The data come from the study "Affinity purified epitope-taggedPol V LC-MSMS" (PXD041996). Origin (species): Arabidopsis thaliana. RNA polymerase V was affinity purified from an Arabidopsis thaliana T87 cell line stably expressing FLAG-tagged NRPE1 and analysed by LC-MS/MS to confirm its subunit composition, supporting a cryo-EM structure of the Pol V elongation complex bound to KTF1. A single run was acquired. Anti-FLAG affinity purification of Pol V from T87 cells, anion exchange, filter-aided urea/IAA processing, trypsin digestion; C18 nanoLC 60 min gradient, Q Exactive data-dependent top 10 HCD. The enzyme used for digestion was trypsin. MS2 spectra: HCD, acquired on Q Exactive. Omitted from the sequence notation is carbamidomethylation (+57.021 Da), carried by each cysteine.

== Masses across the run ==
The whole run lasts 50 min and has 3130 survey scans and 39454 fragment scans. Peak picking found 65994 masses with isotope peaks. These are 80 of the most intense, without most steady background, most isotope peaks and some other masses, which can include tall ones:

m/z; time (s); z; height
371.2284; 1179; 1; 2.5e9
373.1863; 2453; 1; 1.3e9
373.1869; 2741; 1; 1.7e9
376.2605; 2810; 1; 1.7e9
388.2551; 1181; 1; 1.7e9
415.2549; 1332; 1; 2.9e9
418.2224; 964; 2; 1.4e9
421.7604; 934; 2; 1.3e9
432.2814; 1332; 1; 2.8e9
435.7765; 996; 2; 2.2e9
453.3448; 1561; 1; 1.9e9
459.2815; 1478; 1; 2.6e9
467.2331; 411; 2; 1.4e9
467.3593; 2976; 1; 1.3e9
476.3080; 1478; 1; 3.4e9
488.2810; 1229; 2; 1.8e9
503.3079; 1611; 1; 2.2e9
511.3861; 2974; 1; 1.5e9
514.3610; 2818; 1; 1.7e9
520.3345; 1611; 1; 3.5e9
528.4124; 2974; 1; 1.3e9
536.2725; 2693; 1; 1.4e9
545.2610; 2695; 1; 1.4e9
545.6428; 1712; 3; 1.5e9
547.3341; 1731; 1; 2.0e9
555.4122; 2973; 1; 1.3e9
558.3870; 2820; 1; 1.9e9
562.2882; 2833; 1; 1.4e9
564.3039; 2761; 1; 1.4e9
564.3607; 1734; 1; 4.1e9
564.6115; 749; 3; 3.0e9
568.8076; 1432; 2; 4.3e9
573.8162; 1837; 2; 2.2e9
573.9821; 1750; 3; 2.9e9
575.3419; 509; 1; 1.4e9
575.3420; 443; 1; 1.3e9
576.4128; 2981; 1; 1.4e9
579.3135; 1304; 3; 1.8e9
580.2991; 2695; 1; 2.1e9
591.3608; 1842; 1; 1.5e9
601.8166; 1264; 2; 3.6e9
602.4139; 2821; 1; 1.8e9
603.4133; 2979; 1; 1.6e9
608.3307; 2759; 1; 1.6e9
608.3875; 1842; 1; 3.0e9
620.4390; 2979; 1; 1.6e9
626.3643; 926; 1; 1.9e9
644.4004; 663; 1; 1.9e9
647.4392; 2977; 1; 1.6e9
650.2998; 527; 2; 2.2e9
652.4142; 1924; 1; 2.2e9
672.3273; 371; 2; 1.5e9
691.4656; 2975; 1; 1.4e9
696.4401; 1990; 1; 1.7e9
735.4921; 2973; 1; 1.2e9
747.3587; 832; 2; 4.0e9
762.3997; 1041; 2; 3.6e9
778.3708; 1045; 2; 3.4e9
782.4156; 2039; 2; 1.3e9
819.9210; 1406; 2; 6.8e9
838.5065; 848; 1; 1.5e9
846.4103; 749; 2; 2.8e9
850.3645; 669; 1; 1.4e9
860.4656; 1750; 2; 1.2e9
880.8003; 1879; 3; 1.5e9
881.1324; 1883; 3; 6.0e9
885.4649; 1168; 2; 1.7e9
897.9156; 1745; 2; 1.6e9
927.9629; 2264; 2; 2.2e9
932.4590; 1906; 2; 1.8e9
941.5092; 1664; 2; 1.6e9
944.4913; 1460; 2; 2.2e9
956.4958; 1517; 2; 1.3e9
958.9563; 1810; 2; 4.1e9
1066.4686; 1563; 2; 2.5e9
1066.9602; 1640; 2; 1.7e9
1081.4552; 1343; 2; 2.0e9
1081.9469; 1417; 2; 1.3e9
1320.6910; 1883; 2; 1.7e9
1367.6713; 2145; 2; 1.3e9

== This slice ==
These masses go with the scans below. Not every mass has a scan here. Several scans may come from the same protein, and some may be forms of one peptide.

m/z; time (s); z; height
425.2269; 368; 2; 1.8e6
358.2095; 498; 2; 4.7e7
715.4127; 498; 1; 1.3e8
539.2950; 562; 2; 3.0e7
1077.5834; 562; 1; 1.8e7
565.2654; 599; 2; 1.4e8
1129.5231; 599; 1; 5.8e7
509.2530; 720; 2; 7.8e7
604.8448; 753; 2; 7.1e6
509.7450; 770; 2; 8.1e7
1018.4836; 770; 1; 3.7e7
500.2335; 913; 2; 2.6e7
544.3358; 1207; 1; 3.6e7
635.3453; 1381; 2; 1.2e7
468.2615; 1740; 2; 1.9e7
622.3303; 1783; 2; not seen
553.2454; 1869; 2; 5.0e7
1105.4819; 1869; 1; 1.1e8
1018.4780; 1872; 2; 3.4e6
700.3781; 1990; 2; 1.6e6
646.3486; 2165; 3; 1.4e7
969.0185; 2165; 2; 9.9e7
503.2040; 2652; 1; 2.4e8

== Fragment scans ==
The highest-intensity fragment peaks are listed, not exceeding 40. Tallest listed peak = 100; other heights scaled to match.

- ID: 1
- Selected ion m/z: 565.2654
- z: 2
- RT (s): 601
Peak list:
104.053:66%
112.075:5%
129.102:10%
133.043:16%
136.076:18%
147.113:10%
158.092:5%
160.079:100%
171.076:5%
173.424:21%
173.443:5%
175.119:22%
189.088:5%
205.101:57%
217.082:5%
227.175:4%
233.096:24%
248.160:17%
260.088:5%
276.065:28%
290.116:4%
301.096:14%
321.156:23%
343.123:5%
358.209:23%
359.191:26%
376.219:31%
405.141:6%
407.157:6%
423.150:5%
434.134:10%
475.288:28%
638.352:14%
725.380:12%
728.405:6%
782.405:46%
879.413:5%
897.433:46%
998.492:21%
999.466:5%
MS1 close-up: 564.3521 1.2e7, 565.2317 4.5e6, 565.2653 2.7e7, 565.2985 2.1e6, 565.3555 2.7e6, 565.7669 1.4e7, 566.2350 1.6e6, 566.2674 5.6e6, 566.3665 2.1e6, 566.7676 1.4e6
Leading candidate: MTDGSYVQTK
Posterior probability: 0.99
Source protein: Protein RISC-INTERACTING CLEARING 3'-5' EXORIBONUCLEASE 2 (RICE2, Q9FNG3)
Assignments: 147.113 (y1), 248.160 (y2), 376.219 (y3), 475.288 (y4), 638.352 (y5), 725.380 (y6), 782.405 (y7), 897.433 (y8), 233.096 (b2), 405.141 (b4), 129.102 (y1-18), 358.209 (y3-18), 359.191 (y3-17), 879.413 (y8-18), 205.101 (a2), 189.088 (int. TD-28), 217.082 (int. TD), 260.088 (int. DGS), 423.150 (int. DGSY), 104.053 (imm(M)), 136.076 (imm(Y))

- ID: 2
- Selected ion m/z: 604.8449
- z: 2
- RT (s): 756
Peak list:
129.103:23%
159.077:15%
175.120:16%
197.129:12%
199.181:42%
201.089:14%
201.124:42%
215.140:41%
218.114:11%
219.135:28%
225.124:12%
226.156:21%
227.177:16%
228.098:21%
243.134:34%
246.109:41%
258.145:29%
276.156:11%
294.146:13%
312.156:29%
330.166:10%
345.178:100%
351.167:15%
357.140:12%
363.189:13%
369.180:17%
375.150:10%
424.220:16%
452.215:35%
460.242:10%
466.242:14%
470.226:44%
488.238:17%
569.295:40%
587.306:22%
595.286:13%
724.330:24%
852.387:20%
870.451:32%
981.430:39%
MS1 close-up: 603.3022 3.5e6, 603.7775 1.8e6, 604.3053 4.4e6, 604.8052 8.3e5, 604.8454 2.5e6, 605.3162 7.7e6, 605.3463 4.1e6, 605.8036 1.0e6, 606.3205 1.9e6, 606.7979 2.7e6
Leading candidate: LPKPFHDNLK
Posterior probability: 0.60
Source protein: Protein RISC-INTERACTING CLEARING 3'-5' EXORIBONUCLEASE 2 (RICE2, Q9FNG3), if the peptide is right
Assignments: 870.451 (y7), 129.103 (y1-18), 466.242 (b8-18^2)

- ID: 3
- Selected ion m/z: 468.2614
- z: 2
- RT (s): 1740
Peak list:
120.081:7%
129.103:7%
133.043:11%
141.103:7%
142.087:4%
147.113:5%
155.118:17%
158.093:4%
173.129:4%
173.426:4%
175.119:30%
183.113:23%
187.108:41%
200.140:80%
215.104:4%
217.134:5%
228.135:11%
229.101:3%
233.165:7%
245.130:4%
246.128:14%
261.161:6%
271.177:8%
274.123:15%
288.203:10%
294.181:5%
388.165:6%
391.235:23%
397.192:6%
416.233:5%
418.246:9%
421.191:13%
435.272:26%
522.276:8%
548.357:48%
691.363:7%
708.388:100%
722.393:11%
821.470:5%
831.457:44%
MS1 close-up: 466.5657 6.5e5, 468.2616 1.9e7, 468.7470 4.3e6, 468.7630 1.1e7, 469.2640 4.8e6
Leading candidate: NLCLFLR
Posterior probability: 0.99
Source protein: Protein RISC-INTERACTING CLEARING 3'-5' EXORIBONUCLEASE 2 (RICE2, Q9FNG3)
Assignments: 175.119 (y1), 288.203 (y2), 435.272 (y3), 548.357 (y4), 708.388 (y5), 821.470 (y6), 228.135 (b2), 388.165 (b3), 158.093 (y1-17), 271.177 (y2-17), 418.246 (y3-17), 691.363 (y5-17), 200.140 (a2), 233.165 (int. LF-28), 246.128 (int. LC-28), 261.161 (int. LF), 274.123 (int. LC), 421.191 (int. CLF), 120.081 (imm(F)), 133.043 (imm(C(cam)))

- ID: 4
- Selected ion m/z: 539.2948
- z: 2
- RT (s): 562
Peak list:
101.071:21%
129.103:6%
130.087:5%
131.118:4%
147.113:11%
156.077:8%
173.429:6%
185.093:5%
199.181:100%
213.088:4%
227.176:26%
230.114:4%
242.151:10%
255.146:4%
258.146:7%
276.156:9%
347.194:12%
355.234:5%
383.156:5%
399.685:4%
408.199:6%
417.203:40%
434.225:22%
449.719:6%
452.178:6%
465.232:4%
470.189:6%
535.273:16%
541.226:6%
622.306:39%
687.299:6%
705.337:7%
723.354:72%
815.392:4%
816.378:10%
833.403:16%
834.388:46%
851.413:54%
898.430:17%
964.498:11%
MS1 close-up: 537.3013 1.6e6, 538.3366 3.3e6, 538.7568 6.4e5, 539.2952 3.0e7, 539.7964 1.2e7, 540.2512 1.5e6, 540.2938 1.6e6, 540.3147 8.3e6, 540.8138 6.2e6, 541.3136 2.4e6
Leading candidate: LLQTSTSAEK
Posterior probability: 0.99
Source protein: Proteasome subunit alpha type-4-A (PAC1, O81148)
Assignments: 147.113 (y1), 276.156 (y2), 347.194 (y3), 434.225 (y4), 535.273 (y5), 622.306 (y6), 723.354 (y7), 851.413 (y8), 964.498 (y9), 227.176 (b2), 355.234 (b3), 129.103 (y1-18), 130.087 (y1-17), 258.146 (y2-18), 417.203 (y4-17), 705.337 (y7-18), 833.403 (y8-18), 834.388 (y8-17), 199.181 (a2), 230.114 (int. QT), 242.151 (int. LQ), 101.071 (imm(Q))

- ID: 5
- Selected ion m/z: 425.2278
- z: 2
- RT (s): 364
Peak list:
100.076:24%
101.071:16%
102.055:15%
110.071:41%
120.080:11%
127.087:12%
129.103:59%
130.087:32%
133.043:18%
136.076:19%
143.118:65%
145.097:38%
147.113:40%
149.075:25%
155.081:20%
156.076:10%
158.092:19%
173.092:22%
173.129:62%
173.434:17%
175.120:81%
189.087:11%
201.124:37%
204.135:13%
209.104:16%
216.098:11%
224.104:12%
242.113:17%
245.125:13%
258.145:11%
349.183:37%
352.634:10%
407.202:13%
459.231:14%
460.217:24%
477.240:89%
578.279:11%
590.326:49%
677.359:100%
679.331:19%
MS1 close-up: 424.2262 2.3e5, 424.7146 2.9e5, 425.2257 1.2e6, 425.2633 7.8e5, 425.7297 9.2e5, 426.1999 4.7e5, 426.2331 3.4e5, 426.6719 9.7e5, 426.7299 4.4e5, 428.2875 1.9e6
Leading candidate: ATSLQSSR
Posterior probability: 0.99
Source protein: Probable thiol methyltransferase 2 (HOL3, Q6AWU6)
Assignments: 175.120 (y1), 349.183 (y3), 477.240 (y4), 590.326 (y5), 677.359 (y6), 173.092 (b2), 158.092 (y1-17), 245.125 (y2-17), 459.231 (y4-18), 460.217 (y4-17), 155.081 (b2-18), 242.113 (b3-18), 145.097 (a2), 173.129 (int. SL-28), 189.087 (int. TS), 201.124 (int. SL), 216.098 (int. QS), 101.071 (imm(Q))

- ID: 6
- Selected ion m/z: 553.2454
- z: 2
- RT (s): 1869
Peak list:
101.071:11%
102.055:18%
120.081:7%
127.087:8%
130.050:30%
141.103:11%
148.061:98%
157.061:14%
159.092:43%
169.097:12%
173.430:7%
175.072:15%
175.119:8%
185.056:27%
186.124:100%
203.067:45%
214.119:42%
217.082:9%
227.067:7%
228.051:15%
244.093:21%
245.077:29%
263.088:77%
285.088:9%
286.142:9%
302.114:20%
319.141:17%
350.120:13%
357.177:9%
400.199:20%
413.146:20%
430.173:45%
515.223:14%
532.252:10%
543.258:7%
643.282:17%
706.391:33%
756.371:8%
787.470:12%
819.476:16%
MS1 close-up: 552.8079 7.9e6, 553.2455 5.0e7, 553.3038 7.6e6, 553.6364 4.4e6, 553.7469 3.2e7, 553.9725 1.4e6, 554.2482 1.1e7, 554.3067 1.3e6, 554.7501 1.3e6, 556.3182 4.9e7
Leading candidate: NVWDQLSDE
Posterior probability: 0.99
Source protein: Protein RISC-INTERACTING CLEARING 3'-5' EXORIBONUCLEASE 2 (RICE2, Q9FNG3)
Assignments: 148.061 (y1), 263.088 (y2), 350.120 (y3), 214.119 (b2), 400.199 (b3), 515.223 (b4), 643.282 (b5), 756.371 (b6), 130.050 (y1-18), 245.077 (y2-18), 186.124 (a2), 175.072 (int. SD-28), 185.056 (int. SD-18), 203.067 (int. SD), 244.093 (int. DQ), 302.114 (int. WD), 357.177 (int. DQL), 430.173 (int. WDQ), 543.258 (int. WDQL), 101.071 (imm(Q)), 102.055 (imm(E)), 159.092 (imm(W))

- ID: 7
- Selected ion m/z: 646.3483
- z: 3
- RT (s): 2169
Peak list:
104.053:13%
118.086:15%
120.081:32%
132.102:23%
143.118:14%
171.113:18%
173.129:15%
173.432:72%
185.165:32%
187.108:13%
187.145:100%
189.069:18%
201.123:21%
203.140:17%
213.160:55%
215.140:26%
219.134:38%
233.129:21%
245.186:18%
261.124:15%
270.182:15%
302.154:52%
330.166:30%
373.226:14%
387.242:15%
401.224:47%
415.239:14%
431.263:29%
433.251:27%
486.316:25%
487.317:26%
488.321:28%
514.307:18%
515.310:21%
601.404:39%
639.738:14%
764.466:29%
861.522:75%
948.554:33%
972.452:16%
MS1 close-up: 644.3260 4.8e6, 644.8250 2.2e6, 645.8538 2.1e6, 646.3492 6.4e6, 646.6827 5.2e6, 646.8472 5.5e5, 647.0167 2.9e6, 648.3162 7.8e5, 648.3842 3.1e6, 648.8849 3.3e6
Leading candidate: TIDVGSSTDISPYLSLIR
Posterior probability: 0.90
Source protein: Protein RISC-INTERACTING CLEARING 3'-5' EXORIBONUCLEASE 2 (RICE2, Q9FNG3)
Assignments: 488.321 (y4), 601.404 (y5), 764.466 (y6), 861.522 (y7), 431.263 (y7^2), 948.554 (y8), 215.140 (b2), 330.166 (b3), 187.145 (a2)

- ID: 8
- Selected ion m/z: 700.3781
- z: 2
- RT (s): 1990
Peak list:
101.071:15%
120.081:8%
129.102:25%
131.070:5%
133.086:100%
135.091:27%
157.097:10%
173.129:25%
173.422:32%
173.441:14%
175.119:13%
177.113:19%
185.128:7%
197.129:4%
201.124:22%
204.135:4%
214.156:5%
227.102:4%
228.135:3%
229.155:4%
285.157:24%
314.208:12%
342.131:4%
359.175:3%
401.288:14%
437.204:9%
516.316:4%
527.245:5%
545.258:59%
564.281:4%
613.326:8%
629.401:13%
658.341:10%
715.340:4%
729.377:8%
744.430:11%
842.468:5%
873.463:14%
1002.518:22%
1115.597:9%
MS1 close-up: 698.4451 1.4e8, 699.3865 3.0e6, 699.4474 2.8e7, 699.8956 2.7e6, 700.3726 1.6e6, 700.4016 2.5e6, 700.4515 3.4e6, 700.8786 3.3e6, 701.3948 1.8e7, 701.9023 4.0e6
Leading candidate: GVQIEEDLDLLR
Posterior probability: 0.99
Source protein: Protein RISC-INTERACTING CLEARING 3'-5' EXORIBONUCLEASE 2 (RICE2, Q9FNG3)
Assignments: 175.119 (y1), 401.288 (y3), 516.316 (y4), 629.401 (y5), 744.430 (y6), 873.463 (y7), 1002.518 (y8), 1115.597 (y9), 157.097 (b2), 285.157 (b3), 613.326 (y10-18^2), 129.102 (a2), 101.071 (imm(Q))

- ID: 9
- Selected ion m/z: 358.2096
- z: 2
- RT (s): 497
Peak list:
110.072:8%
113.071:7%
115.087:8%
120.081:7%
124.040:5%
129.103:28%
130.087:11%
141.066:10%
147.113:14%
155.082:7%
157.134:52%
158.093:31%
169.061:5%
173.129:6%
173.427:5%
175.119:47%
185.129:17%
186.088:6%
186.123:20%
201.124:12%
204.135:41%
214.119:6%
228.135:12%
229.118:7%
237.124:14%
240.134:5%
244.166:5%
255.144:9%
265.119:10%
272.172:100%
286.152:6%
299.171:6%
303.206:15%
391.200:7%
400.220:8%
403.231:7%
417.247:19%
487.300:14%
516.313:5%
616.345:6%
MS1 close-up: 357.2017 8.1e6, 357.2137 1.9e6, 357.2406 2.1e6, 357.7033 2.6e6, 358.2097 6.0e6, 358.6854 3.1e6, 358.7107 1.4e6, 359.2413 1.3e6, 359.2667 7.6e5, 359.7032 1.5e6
Leading candidate: NAINVGK
Posterior probability: 0.99
Source protein: Protein RISC-INTERACTING CLEARING 3'-5' EXORIBONUCLEASE 2 (RICE2, Q9FNG3)
Assignments: 147.113 (y1), 204.135 (y2), 303.206 (y3), 417.247 (y4), 186.088 (b2), 299.171 (b3), 129.103 (y1-18), 130.087 (y1-17), 186.123 (y2-18), 400.220 (y4-17), 169.061 (b2-17), 158.093 (a2)

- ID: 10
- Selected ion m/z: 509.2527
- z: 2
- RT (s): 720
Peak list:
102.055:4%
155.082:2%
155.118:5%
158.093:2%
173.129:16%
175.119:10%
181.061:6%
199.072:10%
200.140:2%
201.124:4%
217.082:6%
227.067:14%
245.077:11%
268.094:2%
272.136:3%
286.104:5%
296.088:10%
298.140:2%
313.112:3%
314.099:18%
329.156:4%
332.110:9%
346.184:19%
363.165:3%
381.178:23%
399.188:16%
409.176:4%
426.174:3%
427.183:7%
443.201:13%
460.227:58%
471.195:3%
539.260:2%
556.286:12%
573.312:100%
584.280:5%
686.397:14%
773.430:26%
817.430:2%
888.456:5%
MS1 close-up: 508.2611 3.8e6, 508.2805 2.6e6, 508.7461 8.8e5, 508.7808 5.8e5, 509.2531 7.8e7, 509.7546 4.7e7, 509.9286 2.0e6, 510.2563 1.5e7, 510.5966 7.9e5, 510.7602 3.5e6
Leading candidate: EDSILNGNR
Posterior probability: 0.99
Source protein: Protein RISC-INTERACTING CLEARING 3'-5' EXORIBONUCLEASE 2 (RICE2, Q9FNG3)
Assignments: 175.119 (y1), 346.184 (y3), 460.227 (y4), 573.312 (y5), 686.397 (y6), 773.430 (y7), 888.456 (y8), 245.077 (b2), 332.110 (b3), 158.093 (y1-17), 272.136 (y2-17), 329.156 (y3-17), 443.201 (y4-17), 556.286 (y5-17), 227.067 (b2-18), 314.099 (b3-18), 427.183 (b4-18), 102.055 (a1), 217.082 (a2), 173.129 (int. SI-28), 201.124 (int. SI)

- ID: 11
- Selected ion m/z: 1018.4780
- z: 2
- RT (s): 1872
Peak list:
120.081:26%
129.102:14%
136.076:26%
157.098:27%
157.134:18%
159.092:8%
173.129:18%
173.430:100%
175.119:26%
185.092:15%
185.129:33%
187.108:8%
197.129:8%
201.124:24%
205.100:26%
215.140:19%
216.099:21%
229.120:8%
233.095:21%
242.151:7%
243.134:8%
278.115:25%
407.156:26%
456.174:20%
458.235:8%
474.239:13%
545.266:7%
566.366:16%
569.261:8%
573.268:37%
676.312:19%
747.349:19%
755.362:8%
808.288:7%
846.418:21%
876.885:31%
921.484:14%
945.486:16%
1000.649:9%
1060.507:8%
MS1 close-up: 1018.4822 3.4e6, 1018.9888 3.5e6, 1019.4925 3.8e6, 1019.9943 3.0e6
Leading candidate: ALVPGCGTGYDVVAMASPDR
Posterior probability: 0.90
Source protein: Probable thiol methyltransferase 2 (HOL3, Q6AWU6)
Assignments: 175.119 (y1), 545.266 (y5), 676.312 (y6), 747.349 (y7), 846.418 (y8), 945.486 (y9), 1060.507 (y10), 876.885 (y17^2), 185.129 (b2), 157.134 (a2), 216.099 (int. GTG), 136.076 (imm(Y))

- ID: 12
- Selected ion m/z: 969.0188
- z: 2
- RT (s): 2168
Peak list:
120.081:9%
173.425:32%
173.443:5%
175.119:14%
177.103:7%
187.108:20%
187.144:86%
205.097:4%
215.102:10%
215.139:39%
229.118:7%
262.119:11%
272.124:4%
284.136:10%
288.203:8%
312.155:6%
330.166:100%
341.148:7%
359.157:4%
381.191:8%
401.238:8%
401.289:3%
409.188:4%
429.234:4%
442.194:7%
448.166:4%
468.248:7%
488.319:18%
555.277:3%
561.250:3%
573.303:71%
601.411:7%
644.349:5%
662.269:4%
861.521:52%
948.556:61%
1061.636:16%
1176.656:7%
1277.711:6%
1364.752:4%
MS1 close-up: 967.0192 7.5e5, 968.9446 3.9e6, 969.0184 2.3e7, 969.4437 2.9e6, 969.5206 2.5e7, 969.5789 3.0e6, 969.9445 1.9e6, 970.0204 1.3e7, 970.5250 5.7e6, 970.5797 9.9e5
Same neutral mass as scan 7, in a different charge state and at about the same time. The peaks in common include scan 7's b2, b3, y4, y7 and y8.
Leading candidate: TIDVGSSTDISPYLSLIR
Posterior probability: 0.99
Source protein: Protein RISC-INTERACTING CLEARING 3'-5' EXORIBONUCLEASE 2 (RICE2, Q9FNG3)
Assignments: 175.119 (y1), 288.203 (y2), 401.289 (y3), 488.319 (y4), 861.521 (y7), 948.556 (y8), 1061.636 (y9), 1176.656 (y10), 1277.711 (y11), 1364.752 (y12), 215.139 (b2), 330.166 (b3), 429.234 (b4), 312.155 (b3-18), 468.248 (b5-18), 555.277 (b6-18), 187.144 (a2), 401.238 (a4), 187.108 (int. DV-28), 215.102 (int. DV), 229.118 (int. ID), 272.124 (int. DVG), 359.157 (int. DVGS)

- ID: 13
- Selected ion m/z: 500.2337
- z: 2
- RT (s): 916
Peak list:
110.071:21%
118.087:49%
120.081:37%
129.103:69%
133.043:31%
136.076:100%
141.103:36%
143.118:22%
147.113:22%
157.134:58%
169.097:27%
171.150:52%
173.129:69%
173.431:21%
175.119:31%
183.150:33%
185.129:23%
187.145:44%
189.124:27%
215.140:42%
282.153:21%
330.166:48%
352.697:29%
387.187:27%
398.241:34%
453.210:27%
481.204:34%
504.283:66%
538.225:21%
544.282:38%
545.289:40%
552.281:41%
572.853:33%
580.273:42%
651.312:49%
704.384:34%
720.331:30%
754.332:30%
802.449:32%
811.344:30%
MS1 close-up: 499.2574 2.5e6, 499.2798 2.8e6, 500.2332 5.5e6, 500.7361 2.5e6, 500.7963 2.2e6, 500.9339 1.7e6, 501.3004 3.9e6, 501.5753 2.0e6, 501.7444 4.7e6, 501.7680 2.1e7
Leading candidate: IDDHVACAV
Posterior probability: 0.99
Source protein: Proteasome subunit alpha type-4-A (PAC1, O81148) (or a close relative)
Assignments: 118.087 (y1), 189.124 (y2), 481.204 (b4), 580.273 (b5), 651.312 (b6), 811.344 (b7), 453.210 (a4), 552.281 (a5), 110.071 (imm(H)), 133.043 (imm(C(cam)))

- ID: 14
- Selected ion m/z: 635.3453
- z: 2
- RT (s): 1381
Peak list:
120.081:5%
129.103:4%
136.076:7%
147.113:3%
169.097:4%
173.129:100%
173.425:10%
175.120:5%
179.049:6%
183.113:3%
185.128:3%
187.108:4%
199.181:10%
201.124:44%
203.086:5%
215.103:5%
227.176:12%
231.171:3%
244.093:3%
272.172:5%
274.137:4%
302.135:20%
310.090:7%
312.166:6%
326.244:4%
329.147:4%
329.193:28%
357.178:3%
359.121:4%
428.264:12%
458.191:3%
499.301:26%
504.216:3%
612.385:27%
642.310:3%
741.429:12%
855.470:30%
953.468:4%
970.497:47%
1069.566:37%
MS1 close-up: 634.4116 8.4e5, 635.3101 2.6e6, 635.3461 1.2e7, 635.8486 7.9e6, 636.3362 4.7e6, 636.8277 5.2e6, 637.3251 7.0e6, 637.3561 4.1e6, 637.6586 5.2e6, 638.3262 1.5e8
Leading candidate: SIVDNELAVGPR
Posterior probability: 0.99
Source protein: Probable thiol methyltransferase 2 (HOL3, Q6AWU6)
Assignments: 175.120 (y1), 272.172 (y2), 329.193 (y3), 428.264 (y4), 499.301 (y5), 612.385 (y6), 741.429 (y7), 855.470 (y8), 970.497 (y9), 1069.566 (y10), 201.124 (b2), 312.166 (y3-17), 953.468 (y9-17), 183.113 (b2-18), 173.129 (a2), 185.128 (int. LA), 187.108 (int. VD-28), 215.103 (int. VD), 244.093 (int. NE), 329.147 (int. VDN), 357.178 (int. NEL), 359.121 (int. DNE), 458.191 (int. VDNE)

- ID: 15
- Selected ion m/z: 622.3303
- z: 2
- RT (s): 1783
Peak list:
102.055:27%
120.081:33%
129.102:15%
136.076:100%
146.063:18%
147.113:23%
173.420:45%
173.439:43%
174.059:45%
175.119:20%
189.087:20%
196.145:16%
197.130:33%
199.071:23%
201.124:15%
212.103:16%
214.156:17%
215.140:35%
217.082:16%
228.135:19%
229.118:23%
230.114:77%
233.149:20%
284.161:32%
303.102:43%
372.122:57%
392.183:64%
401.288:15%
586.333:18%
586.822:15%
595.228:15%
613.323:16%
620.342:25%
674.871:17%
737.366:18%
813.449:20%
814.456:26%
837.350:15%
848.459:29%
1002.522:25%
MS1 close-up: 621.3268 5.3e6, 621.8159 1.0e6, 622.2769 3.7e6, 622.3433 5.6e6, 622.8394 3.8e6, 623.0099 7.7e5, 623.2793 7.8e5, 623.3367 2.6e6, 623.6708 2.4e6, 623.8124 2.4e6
Leading candidate: no reliable match

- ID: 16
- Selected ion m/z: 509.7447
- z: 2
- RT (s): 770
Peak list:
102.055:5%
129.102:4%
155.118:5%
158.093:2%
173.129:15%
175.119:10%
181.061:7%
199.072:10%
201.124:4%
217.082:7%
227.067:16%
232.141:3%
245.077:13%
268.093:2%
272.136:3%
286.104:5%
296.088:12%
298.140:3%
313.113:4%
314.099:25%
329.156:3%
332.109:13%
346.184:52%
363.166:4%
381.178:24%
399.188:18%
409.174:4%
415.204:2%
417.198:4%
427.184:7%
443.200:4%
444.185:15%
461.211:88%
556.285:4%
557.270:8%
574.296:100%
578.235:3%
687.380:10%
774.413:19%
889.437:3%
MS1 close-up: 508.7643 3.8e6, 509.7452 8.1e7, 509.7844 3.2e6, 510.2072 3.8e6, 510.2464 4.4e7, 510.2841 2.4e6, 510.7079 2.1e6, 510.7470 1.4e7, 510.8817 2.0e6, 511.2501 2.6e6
Relative to scan 10, this peptide measures about 0.98 Da heavier. The peaks in common include that scan's b2, b3, y1 and y3. Moved by the same mass: that scan's y4 to 461.211, y5 to 574.296, y6 to 687.380, y7 to 774.413, y8 to 889.437.
Leading candidate: EDSILN[+0.9840]GNR
Posterior probability: 0.99
Source protein: Protein RISC-INTERACTING CLEARING 3'-5' EXORIBONUCLEASE 2 (RICE2, Q9FNG3)
Assignments: 175.119 (y1), 346.184 (y3), 461.211 (y4), 574.296 (y5), 687.380 (y6), 774.413 (y7), 889.437 (y8), 245.077 (b2), 332.109 (b3), 158.093 (y1-17), 272.136 (y2-17), 329.156 (y3-17), 443.200 (y4-18), 444.185 (y4-17), 557.270 (y5-17), 227.067 (b2-18), 314.099 (b3-18), 427.184 (b4-18), 102.055 (a1), 217.082 (a2), 173.129 (int. SI-28), 201.124 (int. SI)

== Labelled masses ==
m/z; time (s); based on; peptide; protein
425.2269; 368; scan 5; ATSLQSSR; HOL3
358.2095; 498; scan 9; NAINVGK; RICE2
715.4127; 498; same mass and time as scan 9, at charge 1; NAINVGK; RICE2
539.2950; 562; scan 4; LLQTSTSAEK; PAC1
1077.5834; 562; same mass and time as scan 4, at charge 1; LLQTSTSAEK; PAC1
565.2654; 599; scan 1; MTDGSYVQTK; RICE2
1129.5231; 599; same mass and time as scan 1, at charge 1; MTDGSYVQTK; RICE2
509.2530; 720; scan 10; EDSILNGNR; RICE2
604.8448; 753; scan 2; LPKPFHDNLK (uncertain); RICE2, if the peptide is right
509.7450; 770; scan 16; EDSILN[+0.9840]GNR; RICE2
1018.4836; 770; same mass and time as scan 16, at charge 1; EDSILN[+0.9840]GNR; RICE2
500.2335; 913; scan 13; IDDHVACAV; PAC1 (or a close relative)
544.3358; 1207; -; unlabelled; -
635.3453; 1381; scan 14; SIVDNELAVGPR; HOL3
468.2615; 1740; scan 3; NLCLFLR; RICE2
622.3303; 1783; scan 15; unlabelled; -
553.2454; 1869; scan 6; NVWDQLSDE; RICE2
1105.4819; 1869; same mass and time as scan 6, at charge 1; NVWDQLSDE; RICE2
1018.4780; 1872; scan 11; ALVPGCGTGYDVVAMASPDR; HOL3
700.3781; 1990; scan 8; GVQIEEDLDLLR; RICE2
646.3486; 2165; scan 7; TIDVGSSTDISPYLSLIR; RICE2
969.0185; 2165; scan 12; TIDVGSSTDISPYLSLIR; RICE2
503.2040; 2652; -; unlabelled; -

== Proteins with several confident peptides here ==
- Scans 1, 3, 6, 7, 8, 9, 10, 12 and 16: 7 peptides of Protein RISC-INTERACTING CLEARING 3'-5' EXORIBONUCLEASE 2 (RICE2, Q9FNG3). These scans cover residues 11-47, 82-88, 113-124, 133-139 and 198-206 of its 206 residues. Scan 2 may belong here too.
- Scans 4 and 13: 2 peptides of Proteasome subunit alpha type-4-A (PAC1, O81148). These scans cover residues 55-64 and 68-76 of its 250 residues. 1 of the peptides could also come from a close relative.
- Scans 5, 11 and 14: 3 peptides of Probable thiol methyltransferase 2 (HOL3, Q6AWU6). These scans cover residues 7-14, 63-82 and 196-207 of its 226 residues.